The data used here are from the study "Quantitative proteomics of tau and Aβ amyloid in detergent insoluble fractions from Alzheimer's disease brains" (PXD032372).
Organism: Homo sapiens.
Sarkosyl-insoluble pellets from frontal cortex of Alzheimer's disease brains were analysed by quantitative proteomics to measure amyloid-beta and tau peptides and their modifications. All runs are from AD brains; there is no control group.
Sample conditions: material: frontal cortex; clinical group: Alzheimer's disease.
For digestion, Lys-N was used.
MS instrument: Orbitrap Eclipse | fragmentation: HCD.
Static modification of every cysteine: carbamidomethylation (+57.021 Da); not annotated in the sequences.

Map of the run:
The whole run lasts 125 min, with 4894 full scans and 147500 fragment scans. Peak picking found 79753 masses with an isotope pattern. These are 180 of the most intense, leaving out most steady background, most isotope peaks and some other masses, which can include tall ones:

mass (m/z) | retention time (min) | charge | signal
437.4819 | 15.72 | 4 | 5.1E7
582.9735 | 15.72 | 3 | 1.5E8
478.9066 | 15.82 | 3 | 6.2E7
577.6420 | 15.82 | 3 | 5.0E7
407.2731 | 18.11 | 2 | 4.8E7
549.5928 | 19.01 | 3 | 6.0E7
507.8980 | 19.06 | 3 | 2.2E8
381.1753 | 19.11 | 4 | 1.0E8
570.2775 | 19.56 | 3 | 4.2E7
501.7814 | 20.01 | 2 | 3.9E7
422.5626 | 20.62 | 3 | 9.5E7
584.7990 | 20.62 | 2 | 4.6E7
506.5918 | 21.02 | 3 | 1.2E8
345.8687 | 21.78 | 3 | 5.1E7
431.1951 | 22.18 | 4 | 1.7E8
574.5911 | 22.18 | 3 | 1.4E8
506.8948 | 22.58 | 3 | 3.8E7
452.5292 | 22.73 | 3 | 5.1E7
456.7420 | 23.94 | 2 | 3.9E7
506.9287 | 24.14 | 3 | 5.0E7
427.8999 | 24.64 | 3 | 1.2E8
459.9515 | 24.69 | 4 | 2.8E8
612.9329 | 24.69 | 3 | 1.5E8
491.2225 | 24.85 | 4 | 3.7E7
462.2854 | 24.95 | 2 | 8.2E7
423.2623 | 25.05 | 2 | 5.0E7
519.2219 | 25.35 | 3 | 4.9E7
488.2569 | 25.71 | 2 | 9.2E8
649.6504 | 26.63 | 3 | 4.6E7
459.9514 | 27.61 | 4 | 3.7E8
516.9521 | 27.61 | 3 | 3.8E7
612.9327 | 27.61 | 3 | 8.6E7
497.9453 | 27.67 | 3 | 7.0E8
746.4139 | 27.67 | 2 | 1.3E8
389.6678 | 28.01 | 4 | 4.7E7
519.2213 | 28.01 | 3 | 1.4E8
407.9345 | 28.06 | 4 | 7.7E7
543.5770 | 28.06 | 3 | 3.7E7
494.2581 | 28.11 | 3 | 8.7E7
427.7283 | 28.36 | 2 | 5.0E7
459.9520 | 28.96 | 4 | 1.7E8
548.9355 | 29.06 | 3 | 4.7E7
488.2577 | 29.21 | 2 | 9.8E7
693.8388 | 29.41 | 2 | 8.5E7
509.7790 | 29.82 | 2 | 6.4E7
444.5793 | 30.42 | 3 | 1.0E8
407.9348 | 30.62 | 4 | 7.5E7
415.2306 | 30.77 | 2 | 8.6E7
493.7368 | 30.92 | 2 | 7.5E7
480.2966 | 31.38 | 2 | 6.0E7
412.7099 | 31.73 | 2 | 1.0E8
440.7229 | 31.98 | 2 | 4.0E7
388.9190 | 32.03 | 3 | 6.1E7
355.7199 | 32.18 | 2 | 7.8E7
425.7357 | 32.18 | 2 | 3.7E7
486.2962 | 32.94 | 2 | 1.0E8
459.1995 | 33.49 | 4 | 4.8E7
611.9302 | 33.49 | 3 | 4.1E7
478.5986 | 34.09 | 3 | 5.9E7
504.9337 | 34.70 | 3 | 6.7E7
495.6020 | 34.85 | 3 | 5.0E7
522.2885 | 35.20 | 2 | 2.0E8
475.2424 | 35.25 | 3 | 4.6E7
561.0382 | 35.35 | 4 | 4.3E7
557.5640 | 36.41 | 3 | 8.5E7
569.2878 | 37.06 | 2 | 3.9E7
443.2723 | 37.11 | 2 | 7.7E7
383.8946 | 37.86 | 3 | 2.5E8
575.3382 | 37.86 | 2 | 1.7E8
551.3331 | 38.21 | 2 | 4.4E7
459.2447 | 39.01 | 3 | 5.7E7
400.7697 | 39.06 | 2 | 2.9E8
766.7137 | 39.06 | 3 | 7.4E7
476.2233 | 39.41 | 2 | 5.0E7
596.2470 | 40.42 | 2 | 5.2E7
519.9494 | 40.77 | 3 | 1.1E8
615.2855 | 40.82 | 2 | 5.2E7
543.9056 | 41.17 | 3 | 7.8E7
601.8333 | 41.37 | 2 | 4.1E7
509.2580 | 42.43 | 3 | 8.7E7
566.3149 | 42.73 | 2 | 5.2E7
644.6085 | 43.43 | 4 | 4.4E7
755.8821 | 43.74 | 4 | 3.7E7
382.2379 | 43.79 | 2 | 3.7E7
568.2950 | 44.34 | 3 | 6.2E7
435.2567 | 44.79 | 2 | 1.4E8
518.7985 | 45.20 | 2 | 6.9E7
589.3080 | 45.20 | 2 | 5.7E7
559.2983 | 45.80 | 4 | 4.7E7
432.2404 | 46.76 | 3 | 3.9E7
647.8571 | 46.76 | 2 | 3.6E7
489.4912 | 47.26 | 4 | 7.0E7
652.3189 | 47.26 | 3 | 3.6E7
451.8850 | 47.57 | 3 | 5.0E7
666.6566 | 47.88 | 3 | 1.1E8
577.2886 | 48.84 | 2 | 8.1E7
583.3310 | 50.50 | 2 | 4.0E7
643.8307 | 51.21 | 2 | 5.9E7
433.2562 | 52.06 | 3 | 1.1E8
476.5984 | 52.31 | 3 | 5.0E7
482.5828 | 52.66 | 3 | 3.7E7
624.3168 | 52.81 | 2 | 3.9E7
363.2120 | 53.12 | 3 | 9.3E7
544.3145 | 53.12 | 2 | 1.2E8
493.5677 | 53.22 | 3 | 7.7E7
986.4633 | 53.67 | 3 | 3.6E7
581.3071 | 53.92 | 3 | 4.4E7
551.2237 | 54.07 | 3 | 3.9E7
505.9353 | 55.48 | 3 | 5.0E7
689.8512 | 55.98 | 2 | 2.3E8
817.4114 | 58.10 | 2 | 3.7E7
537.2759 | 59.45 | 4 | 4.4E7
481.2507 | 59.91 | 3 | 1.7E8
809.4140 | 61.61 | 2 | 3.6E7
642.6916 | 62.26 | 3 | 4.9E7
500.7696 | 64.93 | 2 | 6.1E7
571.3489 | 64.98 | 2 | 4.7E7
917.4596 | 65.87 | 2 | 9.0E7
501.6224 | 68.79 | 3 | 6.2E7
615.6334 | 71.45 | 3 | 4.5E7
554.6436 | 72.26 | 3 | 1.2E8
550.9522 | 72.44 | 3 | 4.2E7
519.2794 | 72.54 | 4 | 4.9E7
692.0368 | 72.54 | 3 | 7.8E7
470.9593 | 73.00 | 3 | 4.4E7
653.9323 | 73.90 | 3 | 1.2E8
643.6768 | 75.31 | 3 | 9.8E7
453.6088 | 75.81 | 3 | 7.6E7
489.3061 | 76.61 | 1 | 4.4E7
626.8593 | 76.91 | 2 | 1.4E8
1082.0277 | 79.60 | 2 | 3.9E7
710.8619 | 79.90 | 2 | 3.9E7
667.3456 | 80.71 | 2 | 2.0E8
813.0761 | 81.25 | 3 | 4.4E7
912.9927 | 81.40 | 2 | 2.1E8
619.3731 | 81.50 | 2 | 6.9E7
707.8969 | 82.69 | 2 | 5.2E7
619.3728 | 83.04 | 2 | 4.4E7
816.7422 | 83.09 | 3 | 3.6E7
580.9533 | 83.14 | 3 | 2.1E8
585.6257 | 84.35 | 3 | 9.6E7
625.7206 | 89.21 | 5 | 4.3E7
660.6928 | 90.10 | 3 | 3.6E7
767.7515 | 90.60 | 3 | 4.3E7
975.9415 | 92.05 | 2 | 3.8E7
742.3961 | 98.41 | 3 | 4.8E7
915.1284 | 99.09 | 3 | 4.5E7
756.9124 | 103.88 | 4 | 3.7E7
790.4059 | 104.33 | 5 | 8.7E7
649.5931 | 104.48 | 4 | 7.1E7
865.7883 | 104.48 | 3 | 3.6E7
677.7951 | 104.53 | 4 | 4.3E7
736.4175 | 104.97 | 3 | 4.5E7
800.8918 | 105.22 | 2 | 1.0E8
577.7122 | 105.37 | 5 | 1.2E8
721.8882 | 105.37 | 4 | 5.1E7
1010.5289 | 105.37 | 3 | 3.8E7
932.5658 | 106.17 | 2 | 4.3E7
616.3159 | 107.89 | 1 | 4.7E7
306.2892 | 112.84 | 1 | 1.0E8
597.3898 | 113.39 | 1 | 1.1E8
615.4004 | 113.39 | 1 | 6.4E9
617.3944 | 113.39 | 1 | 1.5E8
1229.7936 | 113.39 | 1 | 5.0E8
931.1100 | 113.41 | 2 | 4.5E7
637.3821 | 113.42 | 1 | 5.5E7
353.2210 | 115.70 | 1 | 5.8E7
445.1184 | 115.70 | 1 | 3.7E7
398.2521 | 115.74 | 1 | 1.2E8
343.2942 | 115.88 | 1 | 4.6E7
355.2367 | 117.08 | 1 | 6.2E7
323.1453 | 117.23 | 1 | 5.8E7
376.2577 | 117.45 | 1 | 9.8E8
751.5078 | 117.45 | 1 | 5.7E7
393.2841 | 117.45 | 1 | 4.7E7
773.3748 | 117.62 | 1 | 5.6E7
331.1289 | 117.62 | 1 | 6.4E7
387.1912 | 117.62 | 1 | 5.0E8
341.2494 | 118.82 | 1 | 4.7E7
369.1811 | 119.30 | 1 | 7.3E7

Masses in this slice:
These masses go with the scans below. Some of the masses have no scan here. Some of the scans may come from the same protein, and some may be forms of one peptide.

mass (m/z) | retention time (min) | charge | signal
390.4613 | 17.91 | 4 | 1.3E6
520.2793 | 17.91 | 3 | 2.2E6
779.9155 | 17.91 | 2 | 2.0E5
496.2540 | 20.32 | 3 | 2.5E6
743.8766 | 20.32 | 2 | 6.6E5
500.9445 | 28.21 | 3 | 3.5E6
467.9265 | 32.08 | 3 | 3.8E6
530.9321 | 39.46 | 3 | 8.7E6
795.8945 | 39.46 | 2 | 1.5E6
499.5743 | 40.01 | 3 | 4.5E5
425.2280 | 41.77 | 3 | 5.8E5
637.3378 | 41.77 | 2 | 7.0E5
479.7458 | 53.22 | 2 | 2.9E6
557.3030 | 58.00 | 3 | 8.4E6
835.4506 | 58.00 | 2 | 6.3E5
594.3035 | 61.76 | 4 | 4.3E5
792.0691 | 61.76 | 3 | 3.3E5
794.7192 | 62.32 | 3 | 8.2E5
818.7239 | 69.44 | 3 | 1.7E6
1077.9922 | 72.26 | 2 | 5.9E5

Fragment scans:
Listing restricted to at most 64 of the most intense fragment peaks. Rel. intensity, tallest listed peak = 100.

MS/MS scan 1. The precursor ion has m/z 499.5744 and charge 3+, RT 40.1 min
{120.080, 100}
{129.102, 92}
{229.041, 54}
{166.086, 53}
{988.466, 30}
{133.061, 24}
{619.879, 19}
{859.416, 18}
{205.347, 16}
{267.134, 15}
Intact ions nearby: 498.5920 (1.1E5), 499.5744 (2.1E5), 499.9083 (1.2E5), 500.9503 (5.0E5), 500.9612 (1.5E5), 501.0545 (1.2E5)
Leading candidate: KKTEEAGDEIETF
Chance of being right: 90%
Close rivals: n/a
Protein: Microtubule-associated protein 2 (MAP2, P11137)
Ion assignments:
{120.080, 100} = imm. F
{129.102, 92} = b2++
{229.041, 54} = none
{166.086, 53} = y1
{988.466, 30} = b9
{133.061, 24} = none
{619.879, 19} = none
{859.416, 18} = b8
{205.347, 16} = none
{267.134, 15} = y2

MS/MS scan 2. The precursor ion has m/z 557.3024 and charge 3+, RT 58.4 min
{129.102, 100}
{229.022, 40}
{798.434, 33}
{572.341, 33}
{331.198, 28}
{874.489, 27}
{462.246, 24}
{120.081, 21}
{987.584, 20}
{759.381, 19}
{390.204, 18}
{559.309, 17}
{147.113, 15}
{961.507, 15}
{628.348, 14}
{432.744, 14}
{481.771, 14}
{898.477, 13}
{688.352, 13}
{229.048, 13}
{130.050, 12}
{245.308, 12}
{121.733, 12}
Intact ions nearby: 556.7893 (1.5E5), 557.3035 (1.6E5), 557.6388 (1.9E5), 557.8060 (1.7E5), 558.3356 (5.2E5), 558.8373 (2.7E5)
Leading candidate: KGLSSVPEIAEVEPSK
Chance of being right: 90%
Close rivals: n/a
Protein: Microtubule-associated protein 2 (MAP2, P11137)
Ion assignments:
{129.102, 100} = y1-H2O
{229.022, 40} = none
{798.434, 33} = b8
{572.341, 33} = b6
{331.198, 28} = y3
{874.489, 27} = none
{462.246, 24} = none
{120.081, 21} = none
{987.584, 20} = none
{759.381, 19} = y7
{390.204, 18} = none
{559.309, 17} = y5
{147.113, 15} = y1
{961.507, 15} = none
{628.348, 14} = none
{432.744, 14} = none
{481.771, 14} = none
{898.477, 13} = none
{688.352, 13} = y6
{229.048, 13} = none
{130.050, 12} = none
{245.308, 12} = none
{121.733, 12} = none

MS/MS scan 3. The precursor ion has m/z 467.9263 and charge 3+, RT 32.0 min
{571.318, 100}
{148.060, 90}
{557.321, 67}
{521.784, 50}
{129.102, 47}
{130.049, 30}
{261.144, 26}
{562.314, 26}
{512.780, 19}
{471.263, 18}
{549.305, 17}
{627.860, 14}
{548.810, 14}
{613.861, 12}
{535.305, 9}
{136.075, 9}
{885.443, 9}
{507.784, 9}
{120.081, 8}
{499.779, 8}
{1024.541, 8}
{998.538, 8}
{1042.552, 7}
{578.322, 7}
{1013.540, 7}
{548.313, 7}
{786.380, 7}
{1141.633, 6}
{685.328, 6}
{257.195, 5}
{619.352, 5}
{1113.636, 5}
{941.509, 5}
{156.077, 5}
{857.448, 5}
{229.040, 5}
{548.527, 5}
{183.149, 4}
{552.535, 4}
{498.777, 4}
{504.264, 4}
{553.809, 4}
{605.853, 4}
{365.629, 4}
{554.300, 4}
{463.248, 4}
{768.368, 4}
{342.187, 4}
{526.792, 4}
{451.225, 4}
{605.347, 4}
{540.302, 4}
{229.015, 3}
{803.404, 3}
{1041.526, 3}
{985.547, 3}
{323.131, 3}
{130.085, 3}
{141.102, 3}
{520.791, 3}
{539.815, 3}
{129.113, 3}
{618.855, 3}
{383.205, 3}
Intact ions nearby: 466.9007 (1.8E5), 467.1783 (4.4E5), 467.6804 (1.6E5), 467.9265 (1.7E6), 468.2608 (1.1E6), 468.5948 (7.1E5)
Leading candidate: KKANDRLDTVLE
Chance of being right: 90%
Close rivals: n/a
Protein: Microtubule-associated protein 2 (MAP2, P11137)
Ion assignments:
{571.318, 100} = b10++
{148.060, 90} = y1
{557.321, 67} = none
{521.784, 50} = b9++
{129.102, 47} = b2++
{130.049, 30} = y1-H2O
{261.144, 26} = y2
{562.314, 26} = b10-H2O++
{512.780, 19} = b9-H2O++
{471.263, 18} = b8++
{549.305, 17} = none
{627.860, 14} = b11++
{548.810, 14} = none
{613.861, 12} = none
{535.305, 9} = none
{136.075, 9} = none
{885.443, 9} = none
{507.784, 9} = none
{120.081, 8} = none
{499.779, 8} = none
{1024.541, 8} = b9-H2O
{998.538, 8} = none
{1042.552, 7} = b9
{578.322, 7} = none
{1013.540, 7} = none
{548.313, 7} = none
{786.380, 7} = none
{1141.633, 6} = b10
{685.328, 6} = none
{257.195, 5} = b2
{619.352, 5} = b11-NH3++
{1113.636, 5} = a10
{941.509, 5} = b8
{156.077, 5} = none
{857.448, 5} = none
{229.040, 5} = none
{548.527, 5} = none
{183.149, 4} = none
{552.535, 4} = none
{498.777, 4} = none
{504.264, 4} = none
{553.809, 4} = none
{605.853, 4} = none
{365.629, 4} = none
{554.300, 4} = none
{463.248, 4} = none
{768.368, 4} = none
{342.187, 4} = none
{526.792, 4} = none
{451.225, 4} = none
{605.347, 4} = none
{540.302, 4} = none
{229.015, 3} = none
{803.404, 3} = none
{1041.526, 3} = none
{985.547, 3} = none
{323.131, 3} = none
{130.085, 3} = none
{141.102, 3} = none
{520.791, 3} = none
{539.815, 3} = none
{129.113, 3} = imm. R
{618.855, 3} = b11-H2O++
{383.205, 3} = none

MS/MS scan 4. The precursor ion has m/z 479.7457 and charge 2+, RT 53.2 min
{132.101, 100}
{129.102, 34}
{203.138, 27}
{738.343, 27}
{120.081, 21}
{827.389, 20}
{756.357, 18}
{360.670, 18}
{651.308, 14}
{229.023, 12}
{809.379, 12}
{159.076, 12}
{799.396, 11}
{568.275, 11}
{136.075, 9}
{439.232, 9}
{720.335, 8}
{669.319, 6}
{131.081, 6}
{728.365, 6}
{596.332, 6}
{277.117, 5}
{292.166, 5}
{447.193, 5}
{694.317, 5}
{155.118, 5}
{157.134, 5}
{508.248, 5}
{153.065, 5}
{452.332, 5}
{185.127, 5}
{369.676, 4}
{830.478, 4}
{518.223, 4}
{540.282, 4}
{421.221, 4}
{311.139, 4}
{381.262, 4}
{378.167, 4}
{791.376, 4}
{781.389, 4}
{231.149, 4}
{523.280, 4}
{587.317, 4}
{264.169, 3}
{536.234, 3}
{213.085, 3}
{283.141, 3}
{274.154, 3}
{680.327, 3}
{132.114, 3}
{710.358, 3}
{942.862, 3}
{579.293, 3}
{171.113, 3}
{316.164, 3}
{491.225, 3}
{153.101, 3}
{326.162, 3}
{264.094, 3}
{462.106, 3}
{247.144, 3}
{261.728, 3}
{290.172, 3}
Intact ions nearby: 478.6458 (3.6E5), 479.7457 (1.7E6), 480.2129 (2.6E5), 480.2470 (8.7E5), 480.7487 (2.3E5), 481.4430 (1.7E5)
Leading candidate: KYFETSAL
Chance of being right: 99%
Close rivals: n/a
Protein: Microtubule-associated protein 2 (MAP2, P11137)
Ion assignments:
{132.101, 100} = y1
{129.102, 34} = none
{203.138, 27} = y2
{738.343, 27} = b6-H2O
{120.081, 21} = imm. F
{827.389, 20} = b7
{756.357, 18} = b6
{360.670, 18} = none
{651.308, 14} = b5-H2O
{229.023, 12} = none
{809.379, 12} = b7-H2O
{159.076, 12} = internal-SA
{799.396, 11} = a7
{568.275, 11} = b4
{136.075, 9} = imm. Y
{439.232, 9} = b3
{720.335, 8} = none
{669.319, 6} = b5
{131.081, 6} = internal-SA-CO
{728.365, 6} = none
{596.332, 6} = none
{277.117, 5} = internal-FE
{292.166, 5} = b2
{447.193, 5} = none
{694.317, 5} = none
{155.118, 5} = none
{157.134, 5} = none
{508.248, 5} = none
{153.065, 5} = none
{452.332, 5} = none
{185.127, 5} = y2-H2O
{369.676, 4} = b6-H2O++
{830.478, 4} = none
{518.223, 4} = none
{540.282, 4} = a4
{421.221, 4} = b3-H2O
{311.139, 4} = internal-YF
{381.262, 4} = none
{378.167, 4} = internal-FET
{791.376, 4} = none
{781.389, 4} = none
{231.149, 4} = none
{523.280, 4} = none
{587.317, 4} = none
{264.169, 3} = a2
{536.234, 3} = none
{213.085, 3} = none
{283.141, 3} = internal-YF-CO
{274.154, 3} = b2-H2O
{680.327, 3} = none
{132.114, 3} = none
{710.358, 3} = none
{942.862, 3} = none
{579.293, 3} = none
{171.113, 3} = none
{316.164, 3} = none
{491.225, 3} = none
{153.101, 3} = none
{326.162, 3} = b5-H2O++
{264.094, 3} = none
{462.106, 3} = none
{247.144, 3} = none
{261.728, 3} = none
{290.172, 3} = y3

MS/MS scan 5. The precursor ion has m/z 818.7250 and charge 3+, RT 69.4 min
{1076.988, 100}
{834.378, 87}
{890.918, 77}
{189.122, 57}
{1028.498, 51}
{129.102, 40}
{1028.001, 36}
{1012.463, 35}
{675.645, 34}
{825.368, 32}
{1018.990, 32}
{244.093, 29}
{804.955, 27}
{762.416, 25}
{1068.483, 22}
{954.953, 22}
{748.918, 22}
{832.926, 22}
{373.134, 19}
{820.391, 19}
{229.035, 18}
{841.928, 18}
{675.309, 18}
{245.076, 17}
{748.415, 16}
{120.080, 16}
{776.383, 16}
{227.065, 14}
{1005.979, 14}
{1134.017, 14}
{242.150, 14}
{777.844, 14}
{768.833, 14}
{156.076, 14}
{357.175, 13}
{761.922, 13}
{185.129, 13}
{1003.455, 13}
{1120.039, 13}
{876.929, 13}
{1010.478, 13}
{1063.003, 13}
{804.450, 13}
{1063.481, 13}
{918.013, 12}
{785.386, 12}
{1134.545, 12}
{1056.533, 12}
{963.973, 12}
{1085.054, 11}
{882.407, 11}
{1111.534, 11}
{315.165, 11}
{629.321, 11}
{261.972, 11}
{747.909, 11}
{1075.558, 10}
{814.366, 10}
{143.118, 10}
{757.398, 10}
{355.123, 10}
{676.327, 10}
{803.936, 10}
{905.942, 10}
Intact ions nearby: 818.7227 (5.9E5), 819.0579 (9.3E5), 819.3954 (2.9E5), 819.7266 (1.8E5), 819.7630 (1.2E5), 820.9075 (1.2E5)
Leading candidate: KADEGKKETS[+79.9663]PESSLIQDEIAV
Chance of being right: 65%
Close rivals: KADEGKKET[+79.9663]SPESSLIQDEIAV 15%; KADEGKKETSPES[+79.9663]SLIQDEIAV 5%; KADEGKKETSPESS[+79.9663]LIQDEIAV 5%
Too few site-determining ions to place the modification firmly.
Protein: Microtubule-associated protein 2 (MAP2, P11137)
Ion assignments, assuming the first:
{1076.988, 100} = b19++
{834.378, 87} = b15++
{890.918, 77} = b16++
{189.122, 57} = y2
{1028.498, 51} = b19-H3PO4++ 13C
{129.102, 40} = none
{1028.001, 36} = b19-H3PO4++
{1012.463, 35} = b18++
{675.645, 34} = none
{825.368, 32} = b15-H2O++
{1018.990, 32} = none
{244.093, 29} = internal-QD
{804.955, 27} = none
{762.416, 25} = none
{1068.483, 22} = b19-NH3++
{954.953, 22} = b17++
{748.918, 22} = none
{832.926, 22} = none
{373.134, 19} = internal-QDE
{820.391, 19} = none
{229.035, 18} = none
{841.928, 18} = b16-H3PO4++
{675.309, 18} = none
{245.076, 17} = internal-DE
{748.415, 16} = none
{120.080, 16} = none
{776.383, 16} = none
{227.065, 14} = internal-DE-H2O
{1005.979, 14} = y18++
{1134.017, 14} = none
{242.150, 14} = internal-IQ
{777.844, 14} = b14++
{768.833, 14} = b14-H2O++
{156.076, 14} = none
{357.175, 13} = internal-IQD
{761.922, 13} = none
{185.129, 13} = internal-IA
{1003.455, 13} = b18-H2O++
{1120.039, 13} = b21-H3PO4++
{876.929, 13} = none
{1010.478, 13} = none
{1063.003, 13} = none
{804.450, 13} = none
{1063.481, 13} = none
{918.013, 12} = none
{785.386, 12} = b15-H3PO4++
{1134.545, 12} = none
{1056.533, 12} = b10-H3PO4
{963.973, 12} = none
{1085.054, 11} = none
{882.407, 11} = b16-NH3++
{1111.534, 11} = none
{315.165, 11} = b3
{629.321, 11} = b6
{261.972, 11} = none
{747.909, 11} = none
{1075.558, 10} = none
{814.366, 10} = none
{143.118, 10} = none
{757.398, 10} = none
{355.123, 10} = internal-QDE-H2O
{676.327, 10} = none
{803.936, 10} = none
{905.942, 10} = none

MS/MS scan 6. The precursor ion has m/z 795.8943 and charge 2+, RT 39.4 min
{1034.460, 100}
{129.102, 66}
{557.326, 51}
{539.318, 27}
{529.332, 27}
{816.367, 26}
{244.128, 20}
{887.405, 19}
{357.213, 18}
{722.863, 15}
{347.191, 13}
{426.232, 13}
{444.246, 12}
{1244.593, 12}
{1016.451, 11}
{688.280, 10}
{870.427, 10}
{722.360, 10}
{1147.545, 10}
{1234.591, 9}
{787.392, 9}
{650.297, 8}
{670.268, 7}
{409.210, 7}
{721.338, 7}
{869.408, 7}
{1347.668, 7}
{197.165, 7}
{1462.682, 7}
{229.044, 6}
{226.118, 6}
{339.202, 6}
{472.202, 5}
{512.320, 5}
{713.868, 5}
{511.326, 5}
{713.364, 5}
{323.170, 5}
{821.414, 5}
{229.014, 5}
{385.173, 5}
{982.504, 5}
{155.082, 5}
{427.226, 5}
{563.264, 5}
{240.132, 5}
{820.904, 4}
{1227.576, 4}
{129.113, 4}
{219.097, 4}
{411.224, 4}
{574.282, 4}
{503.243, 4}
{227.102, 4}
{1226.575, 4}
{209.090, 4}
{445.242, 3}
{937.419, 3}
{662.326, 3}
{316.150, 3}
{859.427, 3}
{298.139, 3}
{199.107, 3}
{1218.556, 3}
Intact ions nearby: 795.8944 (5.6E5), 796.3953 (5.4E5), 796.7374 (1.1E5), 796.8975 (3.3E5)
Leading candidate: KDLSIPTDASSEKAE
Chance of being right: 99%
Close rivals: n/a
Protein: Microtubule-associated protein 2 (MAP2, P11137)
Ion assignments:
{1034.460, 100} = y10
{129.102, 66} = none
{557.326, 51} = b5
{539.318, 27} = b5-H2O
{529.332, 27} = a5
{816.367, 26} = none
{244.128, 20} = b2
{887.405, 19} = none
{357.213, 18} = b3
{722.863, 15} = b14++ 13C
{347.191, 13} = y3
{426.232, 13} = b4-H2O
{444.246, 12} = b4
{1244.593, 12} = b12
{1016.451, 11} = y10-H2O
{688.280, 10} = none
{870.427, 10} = none
{722.360, 10} = b14++
{1147.545, 10} = y11
{1234.591, 9} = y12
{787.392, 9} = precursor-NH3++
{650.297, 8} = y6
{670.268, 7} = none
{409.210, 7} = none
{721.338, 7} = y7
{869.408, 7} = none
{1347.668, 7} = y13
{197.165, 7} = none
{1462.682, 7} = y14
{229.044, 6} = none
{226.118, 6} = b2-H2O
{339.202, 6} = b3-H2O
{472.202, 5} = internal-PTDAS
{512.320, 5} = none
{713.868, 5} = b14-NH3++
{511.326, 5} = none
{713.364, 5} = b14-H2O++
{323.170, 5} = none
{821.414, 5} = none
{229.014, 5} = none
{385.173, 5} = internal-PTDA
{982.504, 5} = none
{155.082, 5} = none
{427.226, 5} = b4-NH3
{563.264, 5} = y5
{240.132, 5} = none
{820.904, 4} = none
{1227.576, 4} = b12-NH3
{129.113, 4} = none
{219.097, 4} = y2
{411.224, 4} = none
{574.282, 4} = y11++
{503.243, 4} = none
{227.102, 4} = b2-NH3
{1226.575, 4} = b12-H2O
{209.090, 4} = none
{445.242, 3} = none
{937.419, 3} = y9
{662.326, 3} = none
{316.150, 3} = internal-DLS
{859.427, 3} = none
{298.139, 3} = internal-DLS-H2O
{199.107, 3} = internal-PT
{1218.556, 3} = none

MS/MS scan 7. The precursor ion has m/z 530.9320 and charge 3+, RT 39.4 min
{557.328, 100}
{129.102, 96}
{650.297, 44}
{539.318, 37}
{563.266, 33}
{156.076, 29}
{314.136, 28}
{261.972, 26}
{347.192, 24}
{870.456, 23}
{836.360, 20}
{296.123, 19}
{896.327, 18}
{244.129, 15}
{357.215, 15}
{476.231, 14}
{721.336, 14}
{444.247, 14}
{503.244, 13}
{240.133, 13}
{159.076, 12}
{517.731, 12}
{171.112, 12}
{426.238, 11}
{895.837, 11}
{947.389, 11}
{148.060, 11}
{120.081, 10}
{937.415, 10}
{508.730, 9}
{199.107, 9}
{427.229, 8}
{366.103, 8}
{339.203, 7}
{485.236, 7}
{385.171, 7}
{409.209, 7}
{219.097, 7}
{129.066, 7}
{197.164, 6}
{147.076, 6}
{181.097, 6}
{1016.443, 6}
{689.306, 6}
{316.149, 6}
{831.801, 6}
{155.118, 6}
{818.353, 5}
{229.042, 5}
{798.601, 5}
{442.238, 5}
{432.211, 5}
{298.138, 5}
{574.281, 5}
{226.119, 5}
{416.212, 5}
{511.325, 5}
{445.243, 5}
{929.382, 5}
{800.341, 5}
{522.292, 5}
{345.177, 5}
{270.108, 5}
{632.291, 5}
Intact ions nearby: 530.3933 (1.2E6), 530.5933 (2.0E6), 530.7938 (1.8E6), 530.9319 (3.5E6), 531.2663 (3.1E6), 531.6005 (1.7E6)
Same neutral mass as scan 6, at another charge and at about the same time. The peaks in common include scan 6's b5, y2, y3, y5, y6, y7, y9 and y11++.
Leading candidate: KDLSIPTDASSEKAE
Chance of being right: 99%
Close rivals: n/a
Protein: Microtubule-associated protein 2 (MAP2, P11137)
Ion assignments:
{557.328, 100} = b5
{129.102, 96} = none
{650.297, 44} = y6
{539.318, 37} = b5-H2O
{563.266, 33} = y5
{156.076, 29} = none
{314.136, 28} = internal-PTD
{261.972, 26} = none
{347.192, 24} = y3
{870.456, 23} = b8
{836.360, 20} = y8
{296.123, 19} = internal-PTD-H2O
{896.327, 18} = none
{244.129, 15} = b2
{357.215, 15} = b3
{476.231, 14} = y4
{721.336, 14} = y7
{444.247, 14} = b4
{503.244, 13} = none
{240.133, 13} = none
{159.076, 12} = internal-AS
{517.731, 12} = y10++
{171.112, 12} = internal-PT-CO
{426.238, 11} = b4-H2O
{895.837, 11} = none
{947.389, 11} = none
{148.060, 11} = y1
{120.081, 10} = none
{937.415, 10} = y9
{508.730, 9} = y10-H2O++
{199.107, 9} = internal-PT
{427.229, 8} = none
{366.103, 8} = none
{339.203, 7} = b3-H2O
{485.236, 7} = none
{385.171, 7} = internal-PTDA
{409.209, 7} = none
{219.097, 7} = y2
{129.066, 7} = none
{197.164, 6} = none
{147.076, 6} = none
{181.097, 6} = internal-PT-H2O
{1016.443, 6} = y10-H2O
{689.306, 6} = none
{316.149, 6} = internal-DLS
{831.801, 6} = none
{155.118, 6} = none
{818.353, 5} = y8-H2O
{229.042, 5} = none
{798.601, 5} = none
{442.238, 5} = none
{432.211, 5} = internal-SSEK
{298.138, 5} = internal-DLS-H2O
{574.281, 5} = y11++
{226.119, 5} = b2-H2O
{416.212, 5} = internal-SEKA
{511.325, 5} = none
{445.243, 5} = none
{929.382, 5} = none
{800.341, 5} = none
{522.292, 5} = none
{345.177, 5} = internal-SEK
{270.108, 5} = none
{632.291, 5} = y6-H2O

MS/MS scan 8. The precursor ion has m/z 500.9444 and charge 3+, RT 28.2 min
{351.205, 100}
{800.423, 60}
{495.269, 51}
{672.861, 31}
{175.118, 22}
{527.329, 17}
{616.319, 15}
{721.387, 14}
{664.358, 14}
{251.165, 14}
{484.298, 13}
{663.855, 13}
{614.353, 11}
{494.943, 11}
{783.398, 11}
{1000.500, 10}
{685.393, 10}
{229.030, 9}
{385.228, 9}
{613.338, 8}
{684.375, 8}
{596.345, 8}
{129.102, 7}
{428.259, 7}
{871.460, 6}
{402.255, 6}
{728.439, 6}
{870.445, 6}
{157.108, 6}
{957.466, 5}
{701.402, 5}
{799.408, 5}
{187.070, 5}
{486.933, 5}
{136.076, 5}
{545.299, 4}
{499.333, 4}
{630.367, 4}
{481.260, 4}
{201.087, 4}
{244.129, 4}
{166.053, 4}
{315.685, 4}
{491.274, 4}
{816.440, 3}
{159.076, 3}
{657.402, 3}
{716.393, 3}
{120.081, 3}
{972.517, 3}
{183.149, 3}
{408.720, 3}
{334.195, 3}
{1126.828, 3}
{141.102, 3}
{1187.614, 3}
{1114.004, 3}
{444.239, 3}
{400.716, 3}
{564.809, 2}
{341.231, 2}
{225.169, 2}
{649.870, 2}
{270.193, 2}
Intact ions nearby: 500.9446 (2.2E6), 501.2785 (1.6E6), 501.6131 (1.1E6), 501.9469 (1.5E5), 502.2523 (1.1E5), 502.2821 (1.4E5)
Leading candidate: RLASVSADAEVARR
Chance of being right: 99%
Close rivals: n/a
Protein: Microtubule-associated protein 2 (MAP2, P11137)
Ion assignments:
{351.205, 100} = y6++
{800.423, 60} = b8
{495.269, 51} = precursor-NH3+++
{672.861, 31} = y13++
{175.118, 22} = y1
{527.329, 17} = b5
{616.319, 15} = y12++
{721.387, 14} = none
{664.358, 14} = y13-NH3++
{251.165, 14} = y4++
{484.298, 13} = y4-NH3
{663.855, 13} = b13++
{614.353, 11} = b6
{494.943, 11} = precursor-H2O+++
{783.398, 11} = b8-NH3
{1000.500, 10} = b10
{685.393, 10} = b7
{229.030, 9} = none
{385.228, 9} = y3-NH3
{613.338, 8} = y5-NH3
{684.375, 8} = y6-NH3
{596.345, 8} = b6-H2O
{129.102, 7} = none
{428.259, 7} = b4
{871.460, 6} = b9
{402.255, 6} = y3
{728.439, 6} = none
{870.445, 6} = y8-NH3
{157.108, 6} = y1-H2O
{957.466, 5} = y9-NH3
{701.402, 5} = y6
{799.408, 5} = y7-NH3
{187.070, 5} = internal-AD
{486.933, 5} = none
{136.076, 5} = none
{545.299, 4} = none
{499.333, 4} = a5
{630.367, 4} = y5
{481.260, 4} = none
{201.087, 4} = internal-AE
{244.129, 4} = none
{166.053, 4} = none
{315.685, 4} = y5++
{491.274, 4} = none
{816.440, 3} = y7
{159.076, 3} = internal-AS
{657.402, 3} = a7
{716.393, 3} = none
{120.081, 3} = none
{972.517, 3} = none
{183.149, 3} = none
{408.720, 3} = y7++
{334.195, 3} = b7-H2O++
{1126.828, 3} = none
{141.102, 3} = none
{1187.614, 3} = none
{1114.004, 3} = none
{444.239, 3} = y8++
{400.716, 3} = b8++
{564.809, 2} = none
{341.231, 2} = b3
{225.169, 2} = none
{649.870, 2} = none
{270.193, 2} = b2

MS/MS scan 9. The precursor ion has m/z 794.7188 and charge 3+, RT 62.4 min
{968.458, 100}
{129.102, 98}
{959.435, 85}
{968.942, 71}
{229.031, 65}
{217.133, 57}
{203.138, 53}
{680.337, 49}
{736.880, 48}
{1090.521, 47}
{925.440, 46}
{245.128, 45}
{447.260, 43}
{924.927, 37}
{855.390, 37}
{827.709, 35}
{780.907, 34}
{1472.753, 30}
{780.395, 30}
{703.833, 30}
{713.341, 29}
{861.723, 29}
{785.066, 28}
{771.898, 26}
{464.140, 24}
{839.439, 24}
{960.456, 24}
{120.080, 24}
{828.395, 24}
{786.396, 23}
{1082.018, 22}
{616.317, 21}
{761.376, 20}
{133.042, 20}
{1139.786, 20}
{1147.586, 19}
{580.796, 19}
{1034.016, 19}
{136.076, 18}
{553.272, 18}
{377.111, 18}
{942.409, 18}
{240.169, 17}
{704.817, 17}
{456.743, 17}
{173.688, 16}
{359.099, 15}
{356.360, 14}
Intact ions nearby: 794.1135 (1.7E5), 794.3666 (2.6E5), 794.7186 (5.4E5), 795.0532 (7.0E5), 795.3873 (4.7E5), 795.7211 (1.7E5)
Leading candidate: KVKATGEESTQAEISCESPFLA
Chance of being right: 90%
Close rivals: n/a
Protein: Microtubule-associated protein 2 (MAP2, P11137)
Ion assignments:
{968.458, 100} = b18++
{129.102, 98} = none
{959.435, 85} = b18-H2O++
{968.942, 71} = none
{229.031, 65} = none
{217.133, 57} = none
{203.138, 53} = y2
{680.337, 49} = b13++
{736.880, 48} = b14++
{1090.521, 47} = none
{925.440, 46} = none
{245.128, 45} = none
{447.260, 43} = y4
{924.927, 37} = b17++
{855.390, 37} = none
{827.709, 35} = none
{780.907, 34} = none
{1472.753, 30} = b14
{780.395, 30} = b15++
{703.833, 30} = none
{713.341, 29} = none
{861.723, 29} = none
{785.066, 28} = none
{771.898, 26} = none
{464.140, 24} = internal-SCES
{839.439, 24} = none
{960.456, 24} = none
{120.080, 24} = imm. F
{828.395, 24} = none
{786.396, 23} = none
{1082.018, 22} = none
{616.317, 21} = none
{761.376, 20} = none
{133.042, 20} = imm. C(cam)
{1139.786, 20} = none
{1147.586, 19} = none
{580.796, 19} = none
{1034.016, 19} = none
{136.076, 18} = none
{553.272, 18} = none
{377.111, 18} = internal-SCE
{942.409, 18} = none
{240.169, 17} = none
{704.817, 17} = none
{456.743, 17} = b9-H2O++
{173.688, 16} = none
{359.099, 15} = internal-SCE-H2O
{356.360, 14} = none

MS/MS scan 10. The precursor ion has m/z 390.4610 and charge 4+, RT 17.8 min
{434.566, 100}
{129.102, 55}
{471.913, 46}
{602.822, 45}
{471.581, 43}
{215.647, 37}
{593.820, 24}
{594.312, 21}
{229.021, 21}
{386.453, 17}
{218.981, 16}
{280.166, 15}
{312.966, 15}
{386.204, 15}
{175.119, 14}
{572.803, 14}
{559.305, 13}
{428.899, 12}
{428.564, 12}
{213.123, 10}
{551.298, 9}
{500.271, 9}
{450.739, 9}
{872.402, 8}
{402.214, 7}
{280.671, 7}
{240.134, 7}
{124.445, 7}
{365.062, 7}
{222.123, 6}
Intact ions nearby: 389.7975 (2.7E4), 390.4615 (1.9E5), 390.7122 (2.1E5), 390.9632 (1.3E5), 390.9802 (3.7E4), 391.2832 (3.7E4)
Leading candidate: KEPSTVSRDEVRR
Chance of being right: 99%
Close rivals: n/a
Protein: Microtubule-associated protein 2 (MAP2, P11137)
Ion assignments:
{434.566, 100} = y11+++
{129.102, 55} = none
{471.913, 46} = none
{602.822, 45} = y10++
{471.581, 43} = none
{215.647, 37} = y3++
{593.820, 24} = y10-H2O++
{594.312, 21} = y10-NH3++
{229.021, 21} = none
{386.453, 17} = precursor-NH3++++ 13C
{218.981, 16} = none
{280.166, 15} = y4++
{312.966, 15} = none
{386.204, 15} = precursor-NH3++++
{175.119, 14} = y1
{572.803, 14} = none
{559.305, 13} = y9++
{428.899, 12} = none
{428.564, 12} = none
{213.123, 10} = none
{551.298, 9} = none
{500.271, 9} = y8-NH3++
{450.739, 9} = y7-NH3++
{872.402, 8} = none
{402.214, 7} = y10+++
{280.671, 7} = none
{240.134, 7} = b2-H2O
{124.445, 7} = none
{365.062, 7} = none
{222.123, 6} = none

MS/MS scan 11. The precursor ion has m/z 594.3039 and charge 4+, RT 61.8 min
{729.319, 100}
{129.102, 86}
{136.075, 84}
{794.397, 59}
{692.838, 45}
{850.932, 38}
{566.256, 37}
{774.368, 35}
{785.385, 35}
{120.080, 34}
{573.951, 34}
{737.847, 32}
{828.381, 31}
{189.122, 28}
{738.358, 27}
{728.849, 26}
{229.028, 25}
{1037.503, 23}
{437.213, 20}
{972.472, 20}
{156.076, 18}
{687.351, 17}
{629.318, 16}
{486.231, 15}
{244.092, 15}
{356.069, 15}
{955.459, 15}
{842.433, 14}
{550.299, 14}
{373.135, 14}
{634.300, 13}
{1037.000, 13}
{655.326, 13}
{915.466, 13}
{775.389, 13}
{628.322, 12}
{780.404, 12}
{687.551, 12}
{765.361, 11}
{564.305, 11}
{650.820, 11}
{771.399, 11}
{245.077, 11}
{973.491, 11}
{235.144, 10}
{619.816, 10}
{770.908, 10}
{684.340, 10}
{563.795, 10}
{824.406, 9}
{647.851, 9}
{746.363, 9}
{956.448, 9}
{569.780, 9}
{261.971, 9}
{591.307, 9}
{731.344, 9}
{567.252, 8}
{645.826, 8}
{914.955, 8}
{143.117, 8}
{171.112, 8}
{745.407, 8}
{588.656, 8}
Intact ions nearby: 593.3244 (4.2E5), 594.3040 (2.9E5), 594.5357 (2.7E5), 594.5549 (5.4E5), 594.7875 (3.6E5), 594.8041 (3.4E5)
Leading candidate: KADEGKKETSPESSLIQDEIAV
Chance of being right: 90%
Close rivals: n/a
Protein: Microtubule-associated protein 2 (MAP2, P11137)
Ion assignments:
{729.319, 100} = none
{129.102, 86} = none
{136.075, 84} = none
{794.397, 59} = b15++
{692.838, 45} = none
{850.932, 38} = b16++
{566.256, 37} = none
{774.368, 35} = none
{785.385, 35} = b15-H2O++
{120.080, 34} = none
{573.951, 34} = none
{737.847, 32} = b14++
{828.381, 31} = none
{189.122, 28} = y2
{738.358, 27} = none
{728.849, 26} = b14-H2O++
{229.028, 25} = none
{1037.503, 23} = b19++ 13C
{437.213, 20} = none
{972.472, 20} = b18++
{156.076, 18} = none
{687.351, 17} = y19+++
{629.318, 16} = b6
{486.231, 15} = none
{244.092, 15} = none
{356.069, 15} = none
{955.459, 15} = none
{842.433, 14} = b16-NH3++
{550.299, 14} = none
{373.135, 14} = internal-QDE
{634.300, 13} = none
{1037.000, 13} = b19++
{655.326, 13} = none
{915.466, 13} = none
{775.389, 13} = none
{628.322, 12} = none
{780.404, 12} = none
{687.551, 12} = none
{765.361, 11} = none
{564.305, 11} = none
{650.820, 11} = b12++
{771.399, 11} = none
{245.077, 11} = none
{973.491, 11} = none
{235.144, 10} = none
{619.816, 10} = none
{770.908, 10} = none
{684.340, 10} = none
{563.795, 10} = none
{824.406, 9} = none
{647.851, 9} = none
{746.363, 9} = none
{956.448, 9} = none
{569.780, 9} = none
{261.971, 9} = none
{591.307, 9} = none
{731.344, 9} = none
{567.252, 8} = none
{645.826, 8} = none
{914.955, 8} = b17++
{143.117, 8} = none
{171.112, 8} = y2-H2O
{745.407, 8} = none
{588.656, 8} = none
Further peaks fit a co-eluting peptide: KERNDAKNAVEEYVYEFRD, charge 4, m/z 594.54; its peaks: y3 at 437.213, y4 at 566.256, y5 at 729.319, y6 at 828.381

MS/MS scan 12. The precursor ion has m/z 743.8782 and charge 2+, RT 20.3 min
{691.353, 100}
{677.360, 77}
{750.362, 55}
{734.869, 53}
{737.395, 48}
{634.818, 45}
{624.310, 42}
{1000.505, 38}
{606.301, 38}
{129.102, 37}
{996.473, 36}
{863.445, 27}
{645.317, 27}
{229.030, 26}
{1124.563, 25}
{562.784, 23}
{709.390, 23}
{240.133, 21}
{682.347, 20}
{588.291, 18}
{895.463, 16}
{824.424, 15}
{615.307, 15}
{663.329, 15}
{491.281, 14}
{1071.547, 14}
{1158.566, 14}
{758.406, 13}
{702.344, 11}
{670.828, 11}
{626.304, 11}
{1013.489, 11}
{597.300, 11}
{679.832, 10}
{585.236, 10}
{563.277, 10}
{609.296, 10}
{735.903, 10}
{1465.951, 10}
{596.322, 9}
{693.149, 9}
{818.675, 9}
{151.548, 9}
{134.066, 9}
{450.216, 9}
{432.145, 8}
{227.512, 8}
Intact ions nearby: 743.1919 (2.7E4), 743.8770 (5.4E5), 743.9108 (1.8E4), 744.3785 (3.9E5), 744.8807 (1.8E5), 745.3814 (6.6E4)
Leading candidate: KEASAHISGDKSGLS
Chance of being right: 99%
Close rivals: n/a
Protein: Microtubule-associated protein 2 (MAP2, P11137)
Ion assignments:
{691.353, 100} = b14++
{677.360, 77} = none
{750.362, 55} = y8
{734.869, 53} = precursor-H2O++
{737.395, 48} = b7
{634.818, 45} = b13++
{624.310, 42} = b6
{1000.505, 38} = y10
{606.301, 38} = y6
{129.102, 37} = none
{996.473, 36} = b10
{863.445, 27} = y9
{645.317, 27} = y7-H2O
{229.030, 26} = none
{1124.563, 25} = b11
{562.784, 23} = b11++
{709.390, 23} = none
{240.133, 21} = b2-H2O
{682.347, 20} = b14-H2O++
{588.291, 18} = y6-H2O
{895.463, 16} = none
{824.424, 15} = b8
{615.307, 15} = y13++
{663.329, 15} = y7
{491.281, 14} = y5
{1071.547, 14} = y11
{1158.566, 14} = y12
{758.406, 13} = none
{702.344, 11} = none
{670.828, 11} = y14-H2O++
{626.304, 11} = b13-NH3++
{1013.489, 11} = none
{597.300, 11} = b12-H2O++
{679.832, 10} = y14++
{585.236, 10} = none
{563.277, 10} = none
{609.296, 10} = none
{735.903, 10} = none
{1465.951, 10} = none
{596.322, 9} = none
{693.149, 9} = none
{818.675, 9} = none
{151.548, 9} = none
{134.066, 9} = none
{450.216, 9} = none
{432.145, 8} = none
{227.512, 8} = none

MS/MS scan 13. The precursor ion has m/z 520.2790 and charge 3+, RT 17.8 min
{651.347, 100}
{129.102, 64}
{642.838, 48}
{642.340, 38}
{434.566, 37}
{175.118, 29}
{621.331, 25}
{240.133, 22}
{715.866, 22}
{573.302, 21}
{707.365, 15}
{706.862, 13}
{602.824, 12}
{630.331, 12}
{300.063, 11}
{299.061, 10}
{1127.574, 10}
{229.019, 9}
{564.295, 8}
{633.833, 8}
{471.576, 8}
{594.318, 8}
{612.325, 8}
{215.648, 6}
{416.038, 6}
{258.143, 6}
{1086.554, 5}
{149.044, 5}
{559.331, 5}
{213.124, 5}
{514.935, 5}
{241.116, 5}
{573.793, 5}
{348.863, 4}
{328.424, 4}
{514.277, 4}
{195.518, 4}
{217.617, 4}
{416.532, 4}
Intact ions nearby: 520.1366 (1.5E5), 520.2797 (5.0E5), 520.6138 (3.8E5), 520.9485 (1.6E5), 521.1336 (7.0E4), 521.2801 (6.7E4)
Same neutral mass as scan 10, at another charge and at about the same time. Recurring here: scan 10's y1, y3++, y10++ and y11+++.
Leading candidate: KEPSTVSRDEVRR
Chance of being right: 99%
Close rivals: n/a
Protein: Microtubule-associated protein 2 (MAP2, P11137)
Ion assignments:
{651.347, 100} = y11++
{129.102, 64} = none
{642.838, 48} = y11-NH3++
{642.340, 38} = b6
{434.566, 37} = y11+++
{175.118, 29} = y1
{621.331, 25} = none
{240.133, 22} = b2-H2O
{715.866, 22} = y12++
{573.302, 21} = none
{707.365, 15} = y12-NH3++
{706.862, 13} = y12-H2O++
{602.824, 12} = y10++
{630.331, 12} = none
{300.063, 11} = none
{299.061, 10} = none
{1127.574, 10} = none
{229.019, 9} = none
{564.295, 8} = none
{633.833, 8} = none
{471.576, 8} = none
{594.318, 8} = y10-NH3++
{612.325, 8} = none
{215.648, 6} = y3++
{416.038, 6} = none
{258.143, 6} = b2
{1086.554, 5} = none
{149.044, 5} = none
{559.331, 5} = y4
{213.124, 5} = none
{514.935, 5} = none
{241.116, 5} = b2-NH3
{573.793, 5} = none
{348.863, 4} = none
{328.424, 4} = none
{514.277, 4} = precursor-H2O+++
{195.518, 4} = none
{217.617, 4} = none
{416.532, 4} = none

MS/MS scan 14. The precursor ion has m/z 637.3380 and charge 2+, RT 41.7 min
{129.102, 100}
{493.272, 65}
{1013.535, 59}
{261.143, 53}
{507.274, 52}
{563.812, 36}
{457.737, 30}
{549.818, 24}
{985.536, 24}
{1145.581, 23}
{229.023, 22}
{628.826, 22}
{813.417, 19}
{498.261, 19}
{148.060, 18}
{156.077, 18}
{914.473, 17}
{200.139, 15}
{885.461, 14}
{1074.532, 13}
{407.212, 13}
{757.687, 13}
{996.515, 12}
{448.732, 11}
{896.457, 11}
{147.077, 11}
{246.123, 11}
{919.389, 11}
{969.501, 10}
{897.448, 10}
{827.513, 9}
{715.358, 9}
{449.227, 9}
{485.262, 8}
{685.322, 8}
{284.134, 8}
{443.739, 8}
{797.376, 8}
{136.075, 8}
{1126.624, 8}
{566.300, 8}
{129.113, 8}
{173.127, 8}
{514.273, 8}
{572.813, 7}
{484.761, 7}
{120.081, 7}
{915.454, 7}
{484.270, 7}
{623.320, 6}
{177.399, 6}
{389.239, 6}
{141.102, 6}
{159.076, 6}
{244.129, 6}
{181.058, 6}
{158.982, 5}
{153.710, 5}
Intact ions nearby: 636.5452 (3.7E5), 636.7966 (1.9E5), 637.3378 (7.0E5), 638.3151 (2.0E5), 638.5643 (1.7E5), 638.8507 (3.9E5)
Compared with scan 3, the neutral mass is about 128.10 Da lighter. The peaks in common include that scan's y1 and y2. Shifted by that mass, divided by the ion's charge: scan 3's b8 to 813.417 (b7 here), b8++ to 407.212 (b7++ here), b9 to 914.473 (b8 here), b9++ to 457.737 (b8++ here), b10 to 1013.535 (b9 here).
Leading candidate: KANDRLDTVLE
Chance of being right: 99%
Close rivals: n/a
Protein: Microtubule-associated protein 2 (MAP2, P11137)
Ion assignments:
{129.102, 100} = none
{493.272, 65} = none
{1013.535, 59} = b9
{261.143, 53} = y2
{507.274, 52} = b9++
{563.812, 36} = b10++
{457.737, 30} = b8++
{549.818, 24} = none
{985.536, 24} = a9
{1145.581, 23} = y10
{229.023, 22} = none
{628.826, 22} = precursor-NH3++
{813.417, 19} = b7
{498.261, 19} = b9-H2O++
{148.060, 18} = y1
{156.077, 18} = none
{914.473, 17} = b8
{200.139, 15} = b2
{885.461, 14} = none
{1074.532, 13} = y9
{407.212, 13} = b7++
{757.687, 13} = none
{996.515, 12} = b9-NH3
{448.732, 11} = b8-H2O++
{896.457, 11} = b8-H2O
{147.077, 11} = none
{246.123, 11} = none
{919.389, 11} = none
{969.501, 10} = none
{897.448, 10} = b8-NH3
{827.513, 9} = none
{715.358, 9} = none
{449.227, 9} = b8-NH3++
{485.262, 8} = none
{685.322, 8} = none
{284.134, 8} = none
{443.739, 8} = none
{797.376, 8} = none
{136.075, 8} = none
{1126.624, 8} = b10
{566.300, 8} = none
{129.113, 8} = imm. R
{173.127, 8} = none
{514.273, 8} = none
{572.813, 7} = none
{484.761, 7} = none
{120.081, 7} = none
{915.454, 7} = none
{484.270, 7} = none
{623.320, 6} = none
{177.399, 6} = none
{389.239, 6} = none
{141.102, 6} = none
{159.076, 6} = none
{244.129, 6} = none
{181.058, 6} = none
{158.982, 5} = none
{153.710, 5} = none

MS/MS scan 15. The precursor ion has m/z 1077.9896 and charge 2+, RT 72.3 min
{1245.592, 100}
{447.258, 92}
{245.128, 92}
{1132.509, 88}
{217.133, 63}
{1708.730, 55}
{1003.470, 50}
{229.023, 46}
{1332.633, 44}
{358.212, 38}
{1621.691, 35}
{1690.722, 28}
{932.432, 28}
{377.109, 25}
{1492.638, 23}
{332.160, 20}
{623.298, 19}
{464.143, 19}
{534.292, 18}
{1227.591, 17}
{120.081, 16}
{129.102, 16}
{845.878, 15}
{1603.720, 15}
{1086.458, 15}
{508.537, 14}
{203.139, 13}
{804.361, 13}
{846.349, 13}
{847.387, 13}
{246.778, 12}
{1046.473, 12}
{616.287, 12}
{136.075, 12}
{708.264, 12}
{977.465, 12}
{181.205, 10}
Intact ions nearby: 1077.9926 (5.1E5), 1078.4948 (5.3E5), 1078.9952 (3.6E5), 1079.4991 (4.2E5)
Compared with scan 9, this peptide measures about 227.17 Da lighter. The peaks in common include scan 9's y2 and y4. Shifted by that mass, divided by the ion's charge: scan 9's b14 to 1245.592 (b12 here), b14++ to 623.298 (b12++ here).
Leading candidate: KATGEESTQAEISCESPFLA
Chance of being right: 99%
Close rivals: n/a
Protein: Microtubule-associated protein 2 (MAP2, P11137)
Ion assignments:
{1245.592, 100} = b12
{447.258, 92} = y4
{245.128, 92} = internal-PF
{1132.509, 88} = b11
{217.133, 63} = internal-PF-CO
{1708.730, 55} = b16
{1003.470, 50} = b10
{229.023, 46} = none
{1332.633, 44} = b13
{358.212, 38} = b4
{1621.691, 35} = b15
{1690.722, 28} = b16-H2O
{932.432, 28} = b9
{377.109, 25} = internal-SCE
{1492.638, 23} = b14
{332.160, 20} = internal-SPF
{623.298, 19} = b12++
{464.143, 19} = internal-SCES
{534.292, 18} = y5
{1227.591, 17} = b12-H2O
{120.081, 16} = imm. F
{129.102, 16} = none
{845.878, 15} = b16-H2O++
{1603.720, 15} = none
{1086.458, 15} = none
{508.537, 14} = none
{203.139, 13} = y2
{804.361, 13} = b8
{846.349, 13} = b16-NH3++
{847.387, 13} = none
{246.778, 12} = none
{1046.473, 12} = none
{616.287, 12} = b6
{136.075, 12} = none
{708.264, 12} = none
{977.465, 12} = none
{181.205, 10} = none

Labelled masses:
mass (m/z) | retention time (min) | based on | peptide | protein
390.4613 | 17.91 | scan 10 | KEPSTVSRDEVRR | MAP2
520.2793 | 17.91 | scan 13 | KEPSTVSRDEVRR | MAP2
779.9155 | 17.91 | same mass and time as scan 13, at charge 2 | KEPSTVSRDEVRR | MAP2
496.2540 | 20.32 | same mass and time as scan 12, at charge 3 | KEASAHISGDKSGLS | MAP2
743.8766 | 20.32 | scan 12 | KEASAHISGDKSGLS | MAP2
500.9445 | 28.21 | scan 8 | RLASVSADAEVARR | MAP2
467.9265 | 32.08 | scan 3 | KKANDRLDTVLE | MAP2
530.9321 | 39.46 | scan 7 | KDLSIPTDASSEKAE | MAP2
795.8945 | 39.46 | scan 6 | KDLSIPTDASSEKAE | MAP2
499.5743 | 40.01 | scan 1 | KKTEEAGDEIETF | MAP2
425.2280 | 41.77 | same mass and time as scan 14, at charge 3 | KANDRLDTVLE | MAP2
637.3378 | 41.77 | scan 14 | KANDRLDTVLE | MAP2
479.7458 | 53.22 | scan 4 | KYFETSAL | MAP2
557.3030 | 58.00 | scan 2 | KGLSSVPEIAEVEPSK | MAP2
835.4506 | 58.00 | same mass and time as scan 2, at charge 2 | KGLSSVPEIAEVEPSK | MAP2
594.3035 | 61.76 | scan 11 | KADEGKKETSPESSLIQDEIAV | MAP2
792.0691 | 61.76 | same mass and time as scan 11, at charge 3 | KADEGKKETSPESSLIQDEIAV | MAP2
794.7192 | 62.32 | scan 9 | KVKATGEESTQAEISCESPFLA | MAP2
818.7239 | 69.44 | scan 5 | KADEGKKETS[+79.9663]PESSLIQDEIAV (site uncertain) | MAP2
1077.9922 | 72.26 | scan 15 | KATGEESTQAEISCESPFLA | MAP2

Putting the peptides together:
- Scans 1, 2, 3, 4, 5, 6, 7, 8, 9, 10, 11, 12, 13, 14 and 15: 12 peptides of Microtubule-associated protein 2 (MAP2, P11137). These scans cover residues 571-578, 771-792, 818-831, 933-947, 954-965, 978-990, 1002-1032, 1146-1167 and 1448-1460 of its 1827 residues.